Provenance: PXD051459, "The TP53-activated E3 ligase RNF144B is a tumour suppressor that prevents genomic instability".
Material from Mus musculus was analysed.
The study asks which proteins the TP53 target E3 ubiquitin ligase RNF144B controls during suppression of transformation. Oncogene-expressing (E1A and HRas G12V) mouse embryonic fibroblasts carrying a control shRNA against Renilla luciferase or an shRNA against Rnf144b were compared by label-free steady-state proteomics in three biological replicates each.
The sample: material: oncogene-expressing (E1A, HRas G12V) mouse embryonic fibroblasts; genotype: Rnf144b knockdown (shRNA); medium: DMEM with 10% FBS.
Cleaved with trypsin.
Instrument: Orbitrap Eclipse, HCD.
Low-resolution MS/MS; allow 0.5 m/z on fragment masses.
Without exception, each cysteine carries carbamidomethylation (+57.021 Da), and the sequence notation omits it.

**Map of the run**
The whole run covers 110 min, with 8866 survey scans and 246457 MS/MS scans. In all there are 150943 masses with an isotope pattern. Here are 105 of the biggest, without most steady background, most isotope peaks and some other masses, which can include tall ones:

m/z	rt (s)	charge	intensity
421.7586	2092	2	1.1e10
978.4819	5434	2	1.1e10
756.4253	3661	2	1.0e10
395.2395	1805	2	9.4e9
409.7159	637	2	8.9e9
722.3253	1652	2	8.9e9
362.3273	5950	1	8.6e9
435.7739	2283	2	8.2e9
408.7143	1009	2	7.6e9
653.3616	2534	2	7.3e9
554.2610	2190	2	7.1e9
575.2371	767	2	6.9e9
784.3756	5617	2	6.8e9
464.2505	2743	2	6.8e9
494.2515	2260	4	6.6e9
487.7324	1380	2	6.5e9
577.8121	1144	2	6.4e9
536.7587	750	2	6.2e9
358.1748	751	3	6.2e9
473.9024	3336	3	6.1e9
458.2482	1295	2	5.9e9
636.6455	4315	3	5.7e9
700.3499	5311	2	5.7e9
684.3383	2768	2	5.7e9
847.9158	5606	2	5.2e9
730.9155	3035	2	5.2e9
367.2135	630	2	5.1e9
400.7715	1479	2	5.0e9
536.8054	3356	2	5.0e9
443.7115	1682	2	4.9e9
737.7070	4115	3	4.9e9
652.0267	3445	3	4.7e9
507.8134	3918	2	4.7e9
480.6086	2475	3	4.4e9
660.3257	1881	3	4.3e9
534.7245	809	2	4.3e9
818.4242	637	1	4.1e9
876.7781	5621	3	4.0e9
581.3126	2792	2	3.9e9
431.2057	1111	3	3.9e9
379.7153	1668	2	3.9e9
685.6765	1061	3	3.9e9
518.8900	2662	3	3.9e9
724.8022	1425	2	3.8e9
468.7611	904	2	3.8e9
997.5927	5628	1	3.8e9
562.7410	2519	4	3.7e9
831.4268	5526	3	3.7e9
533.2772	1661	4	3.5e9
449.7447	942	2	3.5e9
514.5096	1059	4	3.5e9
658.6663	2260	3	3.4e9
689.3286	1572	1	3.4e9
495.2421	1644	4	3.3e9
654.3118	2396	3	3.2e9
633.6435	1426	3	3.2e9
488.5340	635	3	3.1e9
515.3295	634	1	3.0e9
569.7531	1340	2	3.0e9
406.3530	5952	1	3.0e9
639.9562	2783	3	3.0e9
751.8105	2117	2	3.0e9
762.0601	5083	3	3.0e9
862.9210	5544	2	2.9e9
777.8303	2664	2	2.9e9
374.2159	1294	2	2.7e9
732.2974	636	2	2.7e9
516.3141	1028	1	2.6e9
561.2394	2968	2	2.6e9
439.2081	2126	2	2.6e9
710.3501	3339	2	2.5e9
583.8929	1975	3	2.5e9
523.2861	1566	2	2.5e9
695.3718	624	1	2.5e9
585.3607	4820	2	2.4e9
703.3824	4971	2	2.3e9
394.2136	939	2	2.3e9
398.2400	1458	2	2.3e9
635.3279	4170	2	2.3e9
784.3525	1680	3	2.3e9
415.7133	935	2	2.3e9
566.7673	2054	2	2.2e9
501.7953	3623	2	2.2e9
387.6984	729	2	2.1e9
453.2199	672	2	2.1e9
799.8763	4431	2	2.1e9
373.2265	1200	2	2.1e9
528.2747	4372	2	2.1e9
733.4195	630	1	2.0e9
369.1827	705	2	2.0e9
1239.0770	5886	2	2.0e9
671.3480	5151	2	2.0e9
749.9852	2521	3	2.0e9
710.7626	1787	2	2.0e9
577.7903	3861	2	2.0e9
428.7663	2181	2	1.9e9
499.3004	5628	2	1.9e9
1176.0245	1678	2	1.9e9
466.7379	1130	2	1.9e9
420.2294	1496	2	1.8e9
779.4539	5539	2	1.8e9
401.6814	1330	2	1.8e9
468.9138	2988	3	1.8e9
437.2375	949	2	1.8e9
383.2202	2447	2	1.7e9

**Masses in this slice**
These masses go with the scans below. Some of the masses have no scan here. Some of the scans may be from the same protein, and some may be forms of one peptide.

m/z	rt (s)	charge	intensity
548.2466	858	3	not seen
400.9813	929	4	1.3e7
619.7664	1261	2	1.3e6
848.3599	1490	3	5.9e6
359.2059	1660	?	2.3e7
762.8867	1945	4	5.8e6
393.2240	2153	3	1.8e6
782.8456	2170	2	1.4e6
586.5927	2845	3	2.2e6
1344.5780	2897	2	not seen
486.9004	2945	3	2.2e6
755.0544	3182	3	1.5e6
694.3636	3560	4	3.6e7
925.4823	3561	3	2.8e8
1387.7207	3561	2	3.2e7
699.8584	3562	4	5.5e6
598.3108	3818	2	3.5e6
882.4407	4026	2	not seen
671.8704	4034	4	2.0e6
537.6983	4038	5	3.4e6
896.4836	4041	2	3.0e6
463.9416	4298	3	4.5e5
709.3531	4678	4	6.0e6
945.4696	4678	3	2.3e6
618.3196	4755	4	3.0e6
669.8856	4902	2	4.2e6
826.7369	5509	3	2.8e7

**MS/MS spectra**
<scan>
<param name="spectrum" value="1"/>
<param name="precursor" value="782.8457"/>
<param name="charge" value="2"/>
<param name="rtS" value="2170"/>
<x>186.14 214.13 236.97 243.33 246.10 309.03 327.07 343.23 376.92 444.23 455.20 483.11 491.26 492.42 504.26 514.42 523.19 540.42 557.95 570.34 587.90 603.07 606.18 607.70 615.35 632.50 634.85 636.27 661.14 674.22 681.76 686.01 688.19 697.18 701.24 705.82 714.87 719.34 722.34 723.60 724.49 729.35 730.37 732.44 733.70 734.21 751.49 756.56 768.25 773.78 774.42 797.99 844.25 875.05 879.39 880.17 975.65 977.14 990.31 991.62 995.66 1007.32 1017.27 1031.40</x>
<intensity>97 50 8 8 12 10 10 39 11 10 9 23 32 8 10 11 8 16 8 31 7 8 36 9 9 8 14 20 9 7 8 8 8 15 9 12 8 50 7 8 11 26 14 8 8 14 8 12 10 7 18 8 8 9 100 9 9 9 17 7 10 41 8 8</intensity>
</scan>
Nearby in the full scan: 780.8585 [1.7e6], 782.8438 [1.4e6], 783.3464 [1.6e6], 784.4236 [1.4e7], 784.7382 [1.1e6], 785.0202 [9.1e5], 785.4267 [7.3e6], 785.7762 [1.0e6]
Call: NVETNQCLDNMAR 99%
Peak annotations: 186.14: a2; 214.13: b2; 246.10: y2; 343.23: b3; 444.23: b4; 491.26: y4; 492.42: y4 isotope; 504.26: y8 2+; 606.18: y5; 719.34: y6; 773.78: precursor-H2O 2+; 879.39: y7; 1007.32: y8

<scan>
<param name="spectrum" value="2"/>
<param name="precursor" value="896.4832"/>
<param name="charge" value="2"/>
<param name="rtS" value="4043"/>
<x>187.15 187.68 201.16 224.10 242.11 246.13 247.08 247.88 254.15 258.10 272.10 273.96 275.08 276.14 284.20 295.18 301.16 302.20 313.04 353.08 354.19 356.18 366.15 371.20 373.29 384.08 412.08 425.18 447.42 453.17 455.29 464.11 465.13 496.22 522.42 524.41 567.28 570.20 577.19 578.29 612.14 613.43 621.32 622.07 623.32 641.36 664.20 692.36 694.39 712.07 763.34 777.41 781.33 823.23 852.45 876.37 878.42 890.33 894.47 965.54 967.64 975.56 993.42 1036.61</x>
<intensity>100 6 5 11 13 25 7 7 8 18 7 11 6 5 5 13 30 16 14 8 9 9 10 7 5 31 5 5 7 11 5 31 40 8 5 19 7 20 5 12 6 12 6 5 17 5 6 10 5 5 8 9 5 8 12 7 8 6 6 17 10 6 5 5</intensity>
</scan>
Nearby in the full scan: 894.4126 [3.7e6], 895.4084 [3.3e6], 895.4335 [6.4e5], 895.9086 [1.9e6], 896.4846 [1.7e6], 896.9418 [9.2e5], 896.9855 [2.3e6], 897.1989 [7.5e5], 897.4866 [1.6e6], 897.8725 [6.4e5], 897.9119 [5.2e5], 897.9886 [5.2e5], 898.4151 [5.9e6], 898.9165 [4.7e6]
Call: LASVPAGGAVAVSAAPGSAAPA 90%
Peak annotations: 187.15: y2; 254.15: b3-H2O; 258.10: y3; 272.10: b3; 353.08: b4-H2O; 371.20: b4; 455.29: y6-H2O; 570.20: y7; 578.29: b7-H2O; 623.32: y8-H2O; 641.36: y8; 694.39: y9-H2O; 781.33: y10-H2O; 823.23: b10; 876.37: b11-H2O; 894.47: b11; 965.54: a12; 975.56: b12-H2O; 993.42: b12

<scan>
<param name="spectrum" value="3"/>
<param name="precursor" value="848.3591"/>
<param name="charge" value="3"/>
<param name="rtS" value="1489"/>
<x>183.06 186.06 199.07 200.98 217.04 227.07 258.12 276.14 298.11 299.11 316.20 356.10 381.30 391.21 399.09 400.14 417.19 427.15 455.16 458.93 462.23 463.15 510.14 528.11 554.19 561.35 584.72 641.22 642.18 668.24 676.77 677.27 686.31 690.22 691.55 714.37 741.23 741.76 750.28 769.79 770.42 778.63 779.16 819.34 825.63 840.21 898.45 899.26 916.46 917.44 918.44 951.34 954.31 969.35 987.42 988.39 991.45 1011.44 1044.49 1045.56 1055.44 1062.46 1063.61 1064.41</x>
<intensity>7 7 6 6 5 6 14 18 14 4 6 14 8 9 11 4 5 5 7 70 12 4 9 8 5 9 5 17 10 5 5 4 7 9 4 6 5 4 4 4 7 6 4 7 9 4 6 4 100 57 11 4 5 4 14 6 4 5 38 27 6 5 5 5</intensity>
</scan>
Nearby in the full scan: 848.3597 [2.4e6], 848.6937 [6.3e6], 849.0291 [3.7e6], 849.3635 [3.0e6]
Call: EADTEANHTESGQEGAPEEVADEK 99%
Peak annotations: 183.06: b2-H2O; 258.12: y2-H2O; 276.14: y2; 298.11: b3-H2O; 316.20: b3; 391.21: y3; 399.09: b4-H2O; 400.14: b4-H2O isotope; 417.19: b4; 458.93: y8 2+; 462.23: y4; 463.15: y4 isotope; 561.35: y5; 690.22: y6; 750.28: b14 2+; 819.34: y7; 916.46: y8; 917.44: y8 isotope; 969.35: b9; 987.42: y9; 988.39: y9 isotope; 1044.49: y10; 1045.56: y10 isotope

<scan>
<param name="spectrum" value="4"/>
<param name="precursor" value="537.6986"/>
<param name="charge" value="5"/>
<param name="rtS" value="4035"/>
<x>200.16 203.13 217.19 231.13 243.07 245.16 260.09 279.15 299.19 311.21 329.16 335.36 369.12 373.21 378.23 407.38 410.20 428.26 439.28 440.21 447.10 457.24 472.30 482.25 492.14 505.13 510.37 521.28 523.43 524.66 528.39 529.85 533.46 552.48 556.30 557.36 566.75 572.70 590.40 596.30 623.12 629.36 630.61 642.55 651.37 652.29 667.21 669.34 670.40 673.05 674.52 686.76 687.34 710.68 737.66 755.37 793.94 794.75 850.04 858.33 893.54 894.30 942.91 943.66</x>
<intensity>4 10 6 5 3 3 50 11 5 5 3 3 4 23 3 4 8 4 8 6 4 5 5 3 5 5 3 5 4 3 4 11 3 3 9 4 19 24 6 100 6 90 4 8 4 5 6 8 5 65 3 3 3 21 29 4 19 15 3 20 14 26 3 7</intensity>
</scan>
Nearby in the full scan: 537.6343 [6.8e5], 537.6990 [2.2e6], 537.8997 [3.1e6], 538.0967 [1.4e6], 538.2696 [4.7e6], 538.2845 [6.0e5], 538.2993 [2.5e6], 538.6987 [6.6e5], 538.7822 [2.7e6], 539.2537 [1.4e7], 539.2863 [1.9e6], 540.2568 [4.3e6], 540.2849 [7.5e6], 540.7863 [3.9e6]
Call: QSVAAVLMVAQLTQRPVHICHVAR 99%
Peak annotations: 439.28: b5-H2O; 457.24: b5; 482.25: y4; 529.85: y13 3+; 556.30: b6; 557.36: b6 isotope; 572.70: y14 3+; 596.30: y15 3+; 629.36: y16 3+; 651.37: b7-H2O; 669.34: b7; 673.05: y17 3+; 710.68: y18 3+; 737.66: y12 2+; 755.37: y6; 793.94: y13 2+; 858.33: y14 2+; 893.54: y15 2+

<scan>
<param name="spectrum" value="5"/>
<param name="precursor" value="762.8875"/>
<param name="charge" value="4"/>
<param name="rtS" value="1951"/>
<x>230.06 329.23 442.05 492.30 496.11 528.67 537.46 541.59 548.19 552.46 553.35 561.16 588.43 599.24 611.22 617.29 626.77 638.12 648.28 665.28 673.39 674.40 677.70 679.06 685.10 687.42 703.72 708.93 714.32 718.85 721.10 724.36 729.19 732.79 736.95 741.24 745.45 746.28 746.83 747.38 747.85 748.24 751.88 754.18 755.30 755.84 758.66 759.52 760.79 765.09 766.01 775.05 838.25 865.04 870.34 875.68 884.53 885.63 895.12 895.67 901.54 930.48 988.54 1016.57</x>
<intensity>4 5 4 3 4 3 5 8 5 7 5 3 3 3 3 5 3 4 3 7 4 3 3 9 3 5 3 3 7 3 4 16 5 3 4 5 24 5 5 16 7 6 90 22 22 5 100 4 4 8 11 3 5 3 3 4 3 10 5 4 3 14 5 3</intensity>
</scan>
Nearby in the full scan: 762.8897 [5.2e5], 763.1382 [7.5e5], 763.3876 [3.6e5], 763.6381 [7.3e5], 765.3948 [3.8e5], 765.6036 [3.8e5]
Call: QGLELPLPNRDSEVLSPM(ox)ADESLAVSHK 50%
Peak annotations: 758.66: precursor-H2O 4+; 766.01: b14-H2O 2+

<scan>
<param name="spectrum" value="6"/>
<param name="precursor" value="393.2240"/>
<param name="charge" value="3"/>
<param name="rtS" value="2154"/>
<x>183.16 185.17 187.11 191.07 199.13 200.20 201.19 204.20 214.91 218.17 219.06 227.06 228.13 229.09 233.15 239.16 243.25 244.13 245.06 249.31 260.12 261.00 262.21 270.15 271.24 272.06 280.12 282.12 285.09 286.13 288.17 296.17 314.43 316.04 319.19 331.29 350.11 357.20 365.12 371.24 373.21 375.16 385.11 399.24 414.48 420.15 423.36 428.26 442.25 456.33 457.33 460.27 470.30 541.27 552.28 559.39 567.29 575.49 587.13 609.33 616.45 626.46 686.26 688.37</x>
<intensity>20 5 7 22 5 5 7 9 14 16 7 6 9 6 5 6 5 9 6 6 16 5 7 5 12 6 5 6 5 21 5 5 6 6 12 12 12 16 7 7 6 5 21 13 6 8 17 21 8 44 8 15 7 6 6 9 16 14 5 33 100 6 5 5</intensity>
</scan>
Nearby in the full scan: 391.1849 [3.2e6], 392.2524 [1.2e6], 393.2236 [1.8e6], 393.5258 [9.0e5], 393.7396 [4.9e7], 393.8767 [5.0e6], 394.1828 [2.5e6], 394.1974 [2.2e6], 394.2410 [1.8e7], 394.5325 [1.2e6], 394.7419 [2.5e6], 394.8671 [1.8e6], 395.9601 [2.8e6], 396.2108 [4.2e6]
Call: VREALGEYLK 99%
Peak annotations: 228.13: a2; 260.12: y2; 357.20: a3; 385.11: b3; 423.36: y3; 428.26: a4; 456.33: b4; 457.33: b4 isotope; 609.33: y5; 626.46: b6

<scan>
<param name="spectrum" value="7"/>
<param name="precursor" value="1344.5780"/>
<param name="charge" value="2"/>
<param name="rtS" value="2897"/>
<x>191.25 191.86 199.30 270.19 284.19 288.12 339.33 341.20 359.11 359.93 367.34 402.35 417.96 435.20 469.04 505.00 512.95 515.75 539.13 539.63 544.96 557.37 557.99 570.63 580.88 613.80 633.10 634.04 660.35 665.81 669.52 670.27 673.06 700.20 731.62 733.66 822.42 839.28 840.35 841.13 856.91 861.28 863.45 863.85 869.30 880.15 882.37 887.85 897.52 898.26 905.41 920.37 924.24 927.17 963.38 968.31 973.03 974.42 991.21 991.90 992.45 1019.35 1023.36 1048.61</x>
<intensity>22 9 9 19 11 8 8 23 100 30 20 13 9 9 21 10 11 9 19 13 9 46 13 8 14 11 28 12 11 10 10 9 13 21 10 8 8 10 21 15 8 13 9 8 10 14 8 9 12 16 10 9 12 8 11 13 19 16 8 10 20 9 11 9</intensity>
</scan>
Call: ATDAPCCSGAPSTGTAGQTGPGEPTPATA 90%
Peak annotations: 288.12: b3; 341.20: y4-H2O or b4-H2O; 359.11: y4 or b4; 557.37: y6; 822.42: y9-H2O; 840.35: y9; 897.52: y10; 920.37: b9; 963.38: a10; 991.21: b10

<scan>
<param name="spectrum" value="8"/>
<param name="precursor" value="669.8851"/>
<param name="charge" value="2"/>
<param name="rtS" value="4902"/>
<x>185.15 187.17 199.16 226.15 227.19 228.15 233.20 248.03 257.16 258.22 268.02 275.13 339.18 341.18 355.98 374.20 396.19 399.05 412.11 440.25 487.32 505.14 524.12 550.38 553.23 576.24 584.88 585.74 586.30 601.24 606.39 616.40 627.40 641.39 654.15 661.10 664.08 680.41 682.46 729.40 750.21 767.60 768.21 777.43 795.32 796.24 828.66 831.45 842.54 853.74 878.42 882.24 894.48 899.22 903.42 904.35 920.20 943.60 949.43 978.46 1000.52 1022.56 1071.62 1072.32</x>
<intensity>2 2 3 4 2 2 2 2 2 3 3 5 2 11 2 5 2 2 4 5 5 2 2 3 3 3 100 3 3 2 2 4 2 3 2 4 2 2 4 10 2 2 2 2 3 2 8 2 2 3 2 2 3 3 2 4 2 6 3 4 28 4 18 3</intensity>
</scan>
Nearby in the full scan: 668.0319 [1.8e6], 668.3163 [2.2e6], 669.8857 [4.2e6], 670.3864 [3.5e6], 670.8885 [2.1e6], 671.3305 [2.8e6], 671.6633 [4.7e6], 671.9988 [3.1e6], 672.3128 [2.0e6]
Call: GLPAGDVLELVQK 99%
Peak annotations: 257.16: y2-H2O; 258.22: y2-NH3; 275.13: y2; 339.18: b4; 374.20: y3; 396.19: b5; 487.32: y4; 584.88: y11 2+; 616.40: y5; 641.39: y12 2+; 729.40: y6; 828.66: y7; 943.60: y8; 1000.52: y9; 1071.62: y10

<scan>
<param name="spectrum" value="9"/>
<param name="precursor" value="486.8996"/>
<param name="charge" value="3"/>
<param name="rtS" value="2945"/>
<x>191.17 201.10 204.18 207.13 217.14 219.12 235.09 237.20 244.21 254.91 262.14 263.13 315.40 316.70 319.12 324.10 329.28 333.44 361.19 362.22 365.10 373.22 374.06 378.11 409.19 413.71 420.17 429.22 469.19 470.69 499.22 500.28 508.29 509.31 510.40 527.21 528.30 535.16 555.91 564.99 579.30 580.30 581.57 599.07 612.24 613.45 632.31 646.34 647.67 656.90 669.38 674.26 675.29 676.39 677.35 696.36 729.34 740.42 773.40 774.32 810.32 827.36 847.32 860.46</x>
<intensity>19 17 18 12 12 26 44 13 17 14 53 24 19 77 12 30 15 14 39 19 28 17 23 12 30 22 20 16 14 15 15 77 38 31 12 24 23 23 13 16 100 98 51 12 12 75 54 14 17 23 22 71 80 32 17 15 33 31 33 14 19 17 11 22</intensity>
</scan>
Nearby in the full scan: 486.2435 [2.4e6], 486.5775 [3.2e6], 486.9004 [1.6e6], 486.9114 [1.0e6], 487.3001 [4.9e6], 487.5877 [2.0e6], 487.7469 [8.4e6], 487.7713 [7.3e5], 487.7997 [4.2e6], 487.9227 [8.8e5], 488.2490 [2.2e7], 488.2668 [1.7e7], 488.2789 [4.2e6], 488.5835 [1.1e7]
Call: DFVHLGASPDTN(deam)GK 98%
Peak annotations: 204.18: y2; 235.09: a2; 316.70: y6 2+; 319.12: y3; 420.17: y4; 499.22: b4; 535.16: y5; 599.07: y12 2+; 612.24: b5; 632.31: y6; 656.90: b13 2+; 669.38: b6; 740.42: b7; 827.36: b8; 847.32: y9

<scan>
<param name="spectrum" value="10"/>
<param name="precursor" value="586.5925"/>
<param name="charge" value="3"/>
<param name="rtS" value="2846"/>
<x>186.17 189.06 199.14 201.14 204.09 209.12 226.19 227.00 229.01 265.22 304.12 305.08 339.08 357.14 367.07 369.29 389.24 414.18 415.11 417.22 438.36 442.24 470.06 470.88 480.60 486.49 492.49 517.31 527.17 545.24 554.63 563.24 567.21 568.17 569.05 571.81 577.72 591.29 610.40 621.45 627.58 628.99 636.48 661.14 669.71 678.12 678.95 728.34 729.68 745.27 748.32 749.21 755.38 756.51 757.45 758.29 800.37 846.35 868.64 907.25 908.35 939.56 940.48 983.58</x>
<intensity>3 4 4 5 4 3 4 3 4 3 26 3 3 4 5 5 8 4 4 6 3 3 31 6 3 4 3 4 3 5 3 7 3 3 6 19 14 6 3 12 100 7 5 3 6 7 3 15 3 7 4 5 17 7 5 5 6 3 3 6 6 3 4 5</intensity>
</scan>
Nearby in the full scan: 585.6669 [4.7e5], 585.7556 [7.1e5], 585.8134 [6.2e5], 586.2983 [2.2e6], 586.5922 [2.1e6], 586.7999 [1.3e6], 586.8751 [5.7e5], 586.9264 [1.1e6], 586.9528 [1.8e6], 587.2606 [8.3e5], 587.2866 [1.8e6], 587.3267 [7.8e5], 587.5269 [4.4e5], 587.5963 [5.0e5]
Call: EDGTNVNNWHWTER 99%
Peak annotations: 304.12: y2; 517.31: b5; 571.81: y8 2+; 591.29: y4; 621.45: y9 2+; 728.34: y5

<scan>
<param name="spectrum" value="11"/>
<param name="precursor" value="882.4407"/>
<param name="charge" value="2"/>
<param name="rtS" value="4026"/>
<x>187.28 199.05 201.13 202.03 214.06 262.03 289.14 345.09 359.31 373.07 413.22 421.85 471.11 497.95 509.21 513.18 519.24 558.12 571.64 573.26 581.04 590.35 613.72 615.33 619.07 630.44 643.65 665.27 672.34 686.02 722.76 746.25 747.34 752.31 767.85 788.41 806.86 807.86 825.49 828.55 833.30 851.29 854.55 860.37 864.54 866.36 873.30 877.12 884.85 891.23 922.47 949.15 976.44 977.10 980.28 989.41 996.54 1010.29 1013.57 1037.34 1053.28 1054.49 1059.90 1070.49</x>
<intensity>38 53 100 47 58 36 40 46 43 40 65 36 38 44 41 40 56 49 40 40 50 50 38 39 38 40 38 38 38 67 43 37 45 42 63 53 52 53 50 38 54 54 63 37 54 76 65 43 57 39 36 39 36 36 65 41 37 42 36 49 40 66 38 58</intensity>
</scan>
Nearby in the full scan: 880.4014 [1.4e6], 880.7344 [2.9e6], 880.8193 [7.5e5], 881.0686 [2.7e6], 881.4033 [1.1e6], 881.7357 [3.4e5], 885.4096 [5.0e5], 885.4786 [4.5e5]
Call: GQEYHAIVEFAPFQK 70%
Peak annotations: 519.24: y4; 590.35: y5; 615.33: b5; 866.36: y7; 873.30: precursor-H2O 2+

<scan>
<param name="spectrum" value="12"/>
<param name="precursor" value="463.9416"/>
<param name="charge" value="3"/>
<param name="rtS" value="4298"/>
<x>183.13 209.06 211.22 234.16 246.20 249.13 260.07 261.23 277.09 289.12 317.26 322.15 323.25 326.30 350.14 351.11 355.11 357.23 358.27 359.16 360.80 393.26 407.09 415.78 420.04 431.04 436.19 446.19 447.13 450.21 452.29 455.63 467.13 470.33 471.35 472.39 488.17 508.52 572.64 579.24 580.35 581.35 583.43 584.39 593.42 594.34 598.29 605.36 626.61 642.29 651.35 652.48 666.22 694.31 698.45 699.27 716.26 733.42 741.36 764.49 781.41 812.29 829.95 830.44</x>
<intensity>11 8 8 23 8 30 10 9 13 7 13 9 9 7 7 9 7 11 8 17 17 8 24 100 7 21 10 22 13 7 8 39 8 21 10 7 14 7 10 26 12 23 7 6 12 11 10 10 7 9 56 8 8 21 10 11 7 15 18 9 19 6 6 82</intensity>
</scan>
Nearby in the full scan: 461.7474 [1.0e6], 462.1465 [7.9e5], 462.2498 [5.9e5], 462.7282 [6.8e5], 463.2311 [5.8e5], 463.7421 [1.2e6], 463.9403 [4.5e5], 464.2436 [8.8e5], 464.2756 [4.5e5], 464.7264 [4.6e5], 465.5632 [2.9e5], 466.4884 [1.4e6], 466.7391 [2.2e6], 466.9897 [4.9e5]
Call: HAIAGELDLPILK 90%
Peak annotations: 209.06: b2; 260.07: y2; 322.15: b3; 393.26: b4; 450.21: b5; 470.33: y4; 579.24: b6; 580.35: b6 isotope; 583.43: y5; 698.45: y6

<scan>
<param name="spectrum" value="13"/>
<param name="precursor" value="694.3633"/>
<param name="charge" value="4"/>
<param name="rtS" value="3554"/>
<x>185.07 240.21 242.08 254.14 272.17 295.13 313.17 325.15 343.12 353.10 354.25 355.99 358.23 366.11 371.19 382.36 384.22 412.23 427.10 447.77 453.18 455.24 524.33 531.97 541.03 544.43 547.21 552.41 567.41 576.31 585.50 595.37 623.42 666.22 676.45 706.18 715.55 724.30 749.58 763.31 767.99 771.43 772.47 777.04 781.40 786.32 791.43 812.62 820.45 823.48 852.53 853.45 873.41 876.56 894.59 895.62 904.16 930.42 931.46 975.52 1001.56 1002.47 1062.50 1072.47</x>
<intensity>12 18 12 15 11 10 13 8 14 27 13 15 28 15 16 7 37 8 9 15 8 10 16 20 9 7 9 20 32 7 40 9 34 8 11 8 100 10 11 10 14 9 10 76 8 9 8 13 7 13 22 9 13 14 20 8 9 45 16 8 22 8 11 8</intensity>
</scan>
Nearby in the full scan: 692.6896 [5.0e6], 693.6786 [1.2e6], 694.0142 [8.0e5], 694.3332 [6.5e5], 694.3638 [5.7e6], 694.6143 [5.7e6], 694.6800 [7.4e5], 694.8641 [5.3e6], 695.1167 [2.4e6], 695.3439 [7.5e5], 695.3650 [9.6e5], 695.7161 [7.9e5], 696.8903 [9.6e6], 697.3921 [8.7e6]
Relative to scan 2, the neutral mass is about 982.47 Da heavier. Shared peaks include that scan's b3, b4, b10 and b11.
Call: LASVPAGGAVAVSAAPGSAAPAAGSAPAAAEEK 99%
Peak annotations: 185.07: b2; 254.14: b3-H2O; 272.17: b3; 371.19: b4; 412.23: b10 2+; 547.21: y5; 585.50: y13 2+; 715.55: y7; 767.99: b19 2+ or y18-H2O 2+; 777.04: y18 2+; 786.32: y8; 812.62: y19 2+; 823.48: b10; 873.41: y9; 876.56: b11-H2O; 894.59: b11; 895.62: b11 isotope; 930.42: y10; 931.46: y10 isotope; 975.52: b12-H2O; 1001.56: y11; 1002.47: y11 isotope; 1072.47: y12

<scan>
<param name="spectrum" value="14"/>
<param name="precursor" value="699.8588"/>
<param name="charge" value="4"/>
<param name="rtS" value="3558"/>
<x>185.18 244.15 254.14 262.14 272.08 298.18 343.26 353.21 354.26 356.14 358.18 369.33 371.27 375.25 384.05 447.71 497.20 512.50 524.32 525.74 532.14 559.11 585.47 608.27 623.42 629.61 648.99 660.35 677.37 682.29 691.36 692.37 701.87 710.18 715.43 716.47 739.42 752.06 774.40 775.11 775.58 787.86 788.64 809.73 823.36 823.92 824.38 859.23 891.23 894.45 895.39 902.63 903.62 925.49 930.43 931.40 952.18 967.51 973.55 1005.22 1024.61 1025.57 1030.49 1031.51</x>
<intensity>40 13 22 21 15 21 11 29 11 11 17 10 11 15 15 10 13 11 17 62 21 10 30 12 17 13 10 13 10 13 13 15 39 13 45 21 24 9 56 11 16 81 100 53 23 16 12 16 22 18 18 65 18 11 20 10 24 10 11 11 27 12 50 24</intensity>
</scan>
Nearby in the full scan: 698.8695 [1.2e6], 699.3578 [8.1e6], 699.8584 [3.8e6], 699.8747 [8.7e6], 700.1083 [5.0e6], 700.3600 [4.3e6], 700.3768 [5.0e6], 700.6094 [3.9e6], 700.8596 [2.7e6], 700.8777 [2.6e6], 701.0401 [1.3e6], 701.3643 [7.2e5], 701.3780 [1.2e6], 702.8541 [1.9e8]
Call: LASVPAGGAVAVSAAPGSAAPAAGSAPAAAEEK with a sodium ion in place of a proton (+21.982 Da) (unlocalised) 40%
Peak annotations: 185.18: b2; 244.15: a3; 254.14: b3-H2O; 272.08: b3; 298.18: y2; 353.21: b4-H2O; 369.33: y7 2+; 371.27: b4; 660.35: b16 2+; 739.42: y17 2+; 787.86: y18 2+; 823.36: b10 or y19 2+; 859.23: y20 2+; 894.45: b11; 902.63: y21 2+; 952.18: y22 2+ or y10; 1030.49: b26 2+

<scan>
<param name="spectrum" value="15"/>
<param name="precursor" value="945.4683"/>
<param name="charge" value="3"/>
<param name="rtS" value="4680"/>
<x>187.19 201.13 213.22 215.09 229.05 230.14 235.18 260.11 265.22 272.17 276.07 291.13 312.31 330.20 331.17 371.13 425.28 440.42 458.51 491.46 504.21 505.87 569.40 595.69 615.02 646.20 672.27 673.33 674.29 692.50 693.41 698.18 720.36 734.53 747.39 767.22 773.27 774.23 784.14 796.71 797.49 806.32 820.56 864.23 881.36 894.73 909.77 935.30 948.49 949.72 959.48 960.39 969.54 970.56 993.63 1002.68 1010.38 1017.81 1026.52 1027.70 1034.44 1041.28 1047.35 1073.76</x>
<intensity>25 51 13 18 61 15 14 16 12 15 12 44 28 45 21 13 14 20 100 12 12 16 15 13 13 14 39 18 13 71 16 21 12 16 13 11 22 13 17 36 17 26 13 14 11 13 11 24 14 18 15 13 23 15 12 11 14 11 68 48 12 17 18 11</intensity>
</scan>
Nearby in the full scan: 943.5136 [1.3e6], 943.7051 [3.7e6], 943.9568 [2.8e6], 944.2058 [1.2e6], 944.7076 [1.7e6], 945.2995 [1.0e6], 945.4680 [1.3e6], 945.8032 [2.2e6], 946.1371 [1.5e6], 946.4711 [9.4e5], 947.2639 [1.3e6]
Call: VETIDDFKVEDFQIEGYNPHPTIK 99%
Peak annotations: 201.13: a2; 229.05: b2; 260.11: y2; 330.20: b3; 425.28: b4-H2O; 458.51: y4; 692.50: y6; 693.41: y6 isotope; 784.14: b13 2+; 806.32: y7; 820.56: b7; 894.73: y15 2+; 948.49: b8; 969.54: y8; 970.56: y8 isotope; 1026.52: y9; 1027.70: y9 isotope

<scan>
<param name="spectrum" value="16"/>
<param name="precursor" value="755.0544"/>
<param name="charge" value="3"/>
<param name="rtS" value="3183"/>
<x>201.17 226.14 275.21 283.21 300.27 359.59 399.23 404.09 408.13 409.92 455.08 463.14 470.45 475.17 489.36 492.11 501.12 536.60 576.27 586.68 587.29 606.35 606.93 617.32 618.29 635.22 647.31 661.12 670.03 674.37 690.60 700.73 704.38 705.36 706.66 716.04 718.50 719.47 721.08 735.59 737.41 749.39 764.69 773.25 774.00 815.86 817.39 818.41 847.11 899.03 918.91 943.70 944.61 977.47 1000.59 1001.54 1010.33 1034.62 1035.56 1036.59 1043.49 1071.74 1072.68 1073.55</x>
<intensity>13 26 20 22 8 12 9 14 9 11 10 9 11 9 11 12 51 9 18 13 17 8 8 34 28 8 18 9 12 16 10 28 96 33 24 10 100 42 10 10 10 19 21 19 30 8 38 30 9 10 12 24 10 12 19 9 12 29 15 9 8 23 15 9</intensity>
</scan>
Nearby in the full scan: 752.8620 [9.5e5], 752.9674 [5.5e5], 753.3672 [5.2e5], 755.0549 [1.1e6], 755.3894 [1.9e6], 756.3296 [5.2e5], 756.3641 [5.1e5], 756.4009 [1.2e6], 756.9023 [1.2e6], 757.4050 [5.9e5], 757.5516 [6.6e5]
Call: RVTLFTPQGATGGCIGATAEGAK 99%
Peak annotations: 201.17: y2-NH3; 275.21: y3; 404.09: y4; 470.45: b4; 475.17: y5; 501.12: b9 2+; 536.60: b10 2+; 576.27: y6; 617.32: b5; 647.31: y7; 661.12: y15 2+; 704.38: y8; 705.36: y8 isotope; 718.50: b6; 719.47: b6 isotope; 749.39: precursor-H2O 3+; 773.25: y17 2+; 817.39: y9; 943.70: b8; 944.61: b8 isotope; 977.47: y10; 1000.59: b9; 1001.54: b9 isotope; 1034.62: y11; 1035.56: y11 isotope; 1071.74: b10; 1072.68: b10 isotope

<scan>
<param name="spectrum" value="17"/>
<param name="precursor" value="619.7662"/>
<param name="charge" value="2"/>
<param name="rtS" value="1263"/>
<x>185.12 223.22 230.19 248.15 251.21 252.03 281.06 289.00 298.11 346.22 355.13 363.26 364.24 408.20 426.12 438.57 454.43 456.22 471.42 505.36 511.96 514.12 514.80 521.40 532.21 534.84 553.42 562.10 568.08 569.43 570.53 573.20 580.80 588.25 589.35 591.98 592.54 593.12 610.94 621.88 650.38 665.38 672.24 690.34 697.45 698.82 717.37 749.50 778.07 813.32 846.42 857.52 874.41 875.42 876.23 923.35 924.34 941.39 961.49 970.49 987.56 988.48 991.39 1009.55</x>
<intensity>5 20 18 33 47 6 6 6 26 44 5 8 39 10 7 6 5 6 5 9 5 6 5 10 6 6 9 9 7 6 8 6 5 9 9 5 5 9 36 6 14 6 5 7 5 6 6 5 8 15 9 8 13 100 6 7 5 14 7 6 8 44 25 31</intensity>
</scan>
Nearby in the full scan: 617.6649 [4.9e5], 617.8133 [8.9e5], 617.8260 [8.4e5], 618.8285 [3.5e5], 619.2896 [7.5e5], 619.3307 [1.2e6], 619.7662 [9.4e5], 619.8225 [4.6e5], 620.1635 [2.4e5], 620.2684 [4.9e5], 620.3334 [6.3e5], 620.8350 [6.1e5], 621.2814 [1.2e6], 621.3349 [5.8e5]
Call: HCQYTWDTK 99%
Peak annotations: 230.19: y2-H2O; 248.15: y2; 298.11: b2; 363.26: y3; 408.20: b3-H2O; 426.12: b3; 471.42: y7 2+; 532.21: y4-NH3; 589.35: b4; 610.94: precursor-H2O 2+; 650.38: y5; 672.24: b5-H2O; 690.34: b5; 813.32: y6; 923.35: y7-H2O; 941.39: y7; 991.39: b7

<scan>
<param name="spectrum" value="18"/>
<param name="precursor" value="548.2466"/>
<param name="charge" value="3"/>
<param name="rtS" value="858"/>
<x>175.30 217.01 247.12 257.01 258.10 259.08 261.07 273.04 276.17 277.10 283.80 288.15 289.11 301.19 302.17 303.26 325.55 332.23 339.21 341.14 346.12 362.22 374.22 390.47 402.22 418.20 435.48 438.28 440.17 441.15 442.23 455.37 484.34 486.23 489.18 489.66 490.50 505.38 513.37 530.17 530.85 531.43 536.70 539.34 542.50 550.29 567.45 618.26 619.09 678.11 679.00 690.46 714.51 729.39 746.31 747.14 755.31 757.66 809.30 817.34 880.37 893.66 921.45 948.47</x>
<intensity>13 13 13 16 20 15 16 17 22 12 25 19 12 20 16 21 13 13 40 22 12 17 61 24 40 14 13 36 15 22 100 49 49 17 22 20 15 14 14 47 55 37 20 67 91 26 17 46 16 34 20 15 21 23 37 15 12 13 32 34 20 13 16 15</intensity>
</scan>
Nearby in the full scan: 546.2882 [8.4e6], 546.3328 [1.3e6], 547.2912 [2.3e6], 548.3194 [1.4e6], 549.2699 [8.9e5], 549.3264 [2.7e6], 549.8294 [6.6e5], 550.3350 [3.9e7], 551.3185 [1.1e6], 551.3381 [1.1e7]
Call: QSVN(deam)HQMAQEDAQR 95%
Peak annotations: 303.26: y2; 374.22: y3; 440.17: b8-H2O 2+; 489.18: y4; 513.37: b9 2+; 542.50: precursor-H2O 3+; 618.26: y5; 619.09: y5 isotope; 714.51: y12 2+; 746.31: y6; 747.14: y6 isotope; 817.34: y7; 948.47: y8

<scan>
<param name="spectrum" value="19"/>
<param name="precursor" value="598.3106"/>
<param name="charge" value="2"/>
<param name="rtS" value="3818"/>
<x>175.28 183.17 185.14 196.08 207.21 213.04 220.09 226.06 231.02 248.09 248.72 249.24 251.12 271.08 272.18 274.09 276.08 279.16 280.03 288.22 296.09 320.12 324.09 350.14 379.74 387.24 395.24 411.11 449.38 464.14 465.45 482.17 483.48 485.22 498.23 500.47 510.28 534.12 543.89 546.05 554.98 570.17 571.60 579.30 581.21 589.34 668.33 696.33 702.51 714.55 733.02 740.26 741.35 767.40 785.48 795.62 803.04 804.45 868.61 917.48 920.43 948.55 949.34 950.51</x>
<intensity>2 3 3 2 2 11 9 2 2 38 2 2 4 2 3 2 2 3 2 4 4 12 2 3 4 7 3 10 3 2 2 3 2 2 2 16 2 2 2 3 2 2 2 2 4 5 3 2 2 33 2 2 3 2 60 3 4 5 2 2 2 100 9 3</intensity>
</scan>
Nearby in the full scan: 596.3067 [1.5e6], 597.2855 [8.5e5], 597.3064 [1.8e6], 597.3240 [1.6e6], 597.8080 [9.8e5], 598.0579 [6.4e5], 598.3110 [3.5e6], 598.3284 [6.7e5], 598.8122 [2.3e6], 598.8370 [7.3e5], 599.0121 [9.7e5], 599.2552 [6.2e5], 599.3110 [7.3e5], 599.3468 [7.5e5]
Call: SCYADVIVLR 99%
Peak annotations: 220.09: a2; 248.09: b2; 288.22: y2; 387.24: y3; 411.11: b3; 482.17: b4; 500.47: y4; 579.30: b5-H2O; 589.34: precursor-H2O 2+; 714.55: y6; 767.40: y7-H2O; 785.48: y7; 948.55: y8

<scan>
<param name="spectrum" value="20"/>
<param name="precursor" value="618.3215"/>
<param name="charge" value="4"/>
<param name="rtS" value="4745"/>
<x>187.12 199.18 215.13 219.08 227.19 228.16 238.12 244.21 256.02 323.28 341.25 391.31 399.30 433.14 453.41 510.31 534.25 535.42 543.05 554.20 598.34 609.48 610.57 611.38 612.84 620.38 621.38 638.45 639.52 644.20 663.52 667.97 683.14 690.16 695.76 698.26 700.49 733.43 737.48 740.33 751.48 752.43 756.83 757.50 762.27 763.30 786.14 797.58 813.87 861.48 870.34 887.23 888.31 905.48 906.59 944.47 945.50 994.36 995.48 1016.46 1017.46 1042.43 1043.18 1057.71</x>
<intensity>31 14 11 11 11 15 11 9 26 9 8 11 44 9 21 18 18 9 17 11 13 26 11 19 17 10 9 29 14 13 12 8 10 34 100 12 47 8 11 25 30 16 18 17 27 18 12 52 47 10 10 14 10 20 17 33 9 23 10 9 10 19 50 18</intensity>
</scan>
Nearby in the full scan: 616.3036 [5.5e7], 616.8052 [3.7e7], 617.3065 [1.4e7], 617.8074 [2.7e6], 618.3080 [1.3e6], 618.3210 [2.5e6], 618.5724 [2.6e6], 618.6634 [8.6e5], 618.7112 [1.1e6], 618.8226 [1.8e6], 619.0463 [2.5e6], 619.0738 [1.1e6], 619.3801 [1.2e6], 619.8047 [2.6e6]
Call: ATTLPTDFHYETDNLIQLHLK 99%
Peak annotations: 399.30: y10 3+; 510.31: y4; 620.38: y5-H2O; 638.45: y5; 639.52: y5 isotope; 695.76: y17 3+; 700.49: b7; 733.43: y6-H2O or y18 3+; 751.48: y6; 752.43: y6 isotope; 994.36: y16 2+; 1042.43: y17 2+

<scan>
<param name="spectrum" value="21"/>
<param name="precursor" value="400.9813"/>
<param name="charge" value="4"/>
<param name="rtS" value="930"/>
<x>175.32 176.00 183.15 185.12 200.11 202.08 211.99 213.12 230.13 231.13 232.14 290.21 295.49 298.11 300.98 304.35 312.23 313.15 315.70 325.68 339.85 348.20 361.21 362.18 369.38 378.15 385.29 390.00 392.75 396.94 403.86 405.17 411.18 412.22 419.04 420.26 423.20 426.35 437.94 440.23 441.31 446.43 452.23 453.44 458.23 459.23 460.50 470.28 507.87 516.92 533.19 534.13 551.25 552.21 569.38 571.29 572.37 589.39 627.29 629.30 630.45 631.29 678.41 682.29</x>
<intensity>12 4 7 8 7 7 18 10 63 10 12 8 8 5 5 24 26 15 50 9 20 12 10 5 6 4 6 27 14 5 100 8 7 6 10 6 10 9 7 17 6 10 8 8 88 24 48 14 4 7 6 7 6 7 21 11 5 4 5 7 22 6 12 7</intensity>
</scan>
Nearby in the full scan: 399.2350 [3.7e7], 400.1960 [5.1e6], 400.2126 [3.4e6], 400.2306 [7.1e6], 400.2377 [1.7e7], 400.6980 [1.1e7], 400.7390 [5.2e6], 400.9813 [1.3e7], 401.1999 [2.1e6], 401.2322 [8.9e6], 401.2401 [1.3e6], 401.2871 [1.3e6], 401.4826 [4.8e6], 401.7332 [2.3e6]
Call: RIVTHAQLLEQHR 99%
Peak annotations: 304.35: b5 2+; 312.23: y2; 339.85: b6 2+; 369.38: b3; 403.86: b7 2+; 423.20: y3-NH3; 440.23: y3; 441.31: y3 isotope; 460.50: b8 2+; 470.28: b4; 516.92: b9 2+; 551.25: y4-H2O; 569.38: y4; 589.39: b5-H2O; 678.41: b6

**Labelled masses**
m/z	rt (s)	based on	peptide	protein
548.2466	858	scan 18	QSVN(deam)HQMAQEDAQR	Anxa7
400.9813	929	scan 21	RIVTHAQLLEQHR	Cad
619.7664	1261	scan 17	HCQYTWDTK	Tdp2
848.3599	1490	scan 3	EADTEANHTESGQEGAPEEVADEK	Ncaph
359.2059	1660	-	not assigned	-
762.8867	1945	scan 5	QGLELPLPNRDSEVLSPM(ox)ADESLAVSHK (only a guess)	Ank2, if the peptide is right
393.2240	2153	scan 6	VREALGEYLK	Ahsa2
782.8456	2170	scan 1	NVETNQCLDNMAR	Galnt1
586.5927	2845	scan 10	EDGTNVNNWHWTER	Ahsa2
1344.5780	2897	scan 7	ATDAPCCSGAPSTGTAGQTGPGEPTPATA	Txlna
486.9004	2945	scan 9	DFVHLGASPDTN(deam)GK	Irf3
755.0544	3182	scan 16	RVTLFTPQGATGGCIGATAEGAK	Upf3b
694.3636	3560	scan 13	LASVPAGGAVAVSAAPGSAAPAAGSAPAAAEEK	Rplp2
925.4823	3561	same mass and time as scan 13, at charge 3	LASVPAGGAVAVSAAPGSAAPAAGSAPAAAEEK	Rplp2
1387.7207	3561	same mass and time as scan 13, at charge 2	LASVPAGGAVAVSAAPGSAAPAAGSAPAAAEEK	Rplp2
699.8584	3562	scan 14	LASVPAGGAVAVSAAPGSAAPAAGSAPAAAEEK with a sodium ion in place of a proton (+21.982 Da); the site is not settled (only a guess)	Rplp2, if the peptide is right
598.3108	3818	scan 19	SCYADVIVLR	Cad
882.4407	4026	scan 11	GQEYHAIVEFAPFQK (uncertain)	Upf3b, if the peptide is right
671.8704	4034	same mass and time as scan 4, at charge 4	QSVAAVLMVAQLTQRPVHICHVAR	Cad
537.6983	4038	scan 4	QSVAAVLMVAQLTQRPVHICHVAR	Cad
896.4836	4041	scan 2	LASVPAGGAVAVSAAPGSAAPA	Rplp2
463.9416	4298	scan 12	HAIAGELDLPILK	Nvl
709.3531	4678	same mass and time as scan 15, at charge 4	VETIDDFKVEDFQIEGYNPHPTIK	Tyms
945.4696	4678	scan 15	VETIDDFKVEDFQIEGYNPHPTIK	Tyms
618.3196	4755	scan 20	ATTLPTDFHYETDNLIQLHLK	Ncaph
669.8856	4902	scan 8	GLPAGDVLELVQK	Galnt1
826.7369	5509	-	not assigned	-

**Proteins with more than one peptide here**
- Scans 1 and 8: 2 peptides of Polypeptide N-acetylgalactosaminyltransferase 1 (Galnt1, O08912). These scans cover residues 41-53 and 436-448 of its 559 residues.
- Scans 2 and 13: 2 peptides of Large ribosomal subunit protein P2 (Rplp2, P99027). These scans cover residues 62-94 of its 115 residues. Scan 14 may belong here too.
- Scans 3 and 20: 2 peptides of Condensin complex subunit 2 (Ncaph, Q8C156). These scans cover residues 498-518 and 652-675 of its 731 residues.
- Scans 4, 19 and 21: 3 peptides of Multifunctional protein CAD (Cad, B2RQC6). These scans cover residues 842-854, 1594-1617 and 2015-2024 of its 2225 residues.
- Scans 6 and 10: 2 peptides of Activator of 90 kDa heat shock protein ATPase homolog 2 (Ahsa2, Q8N9S3). These scans cover residues 17-30 and 144-153 of its 331 residues.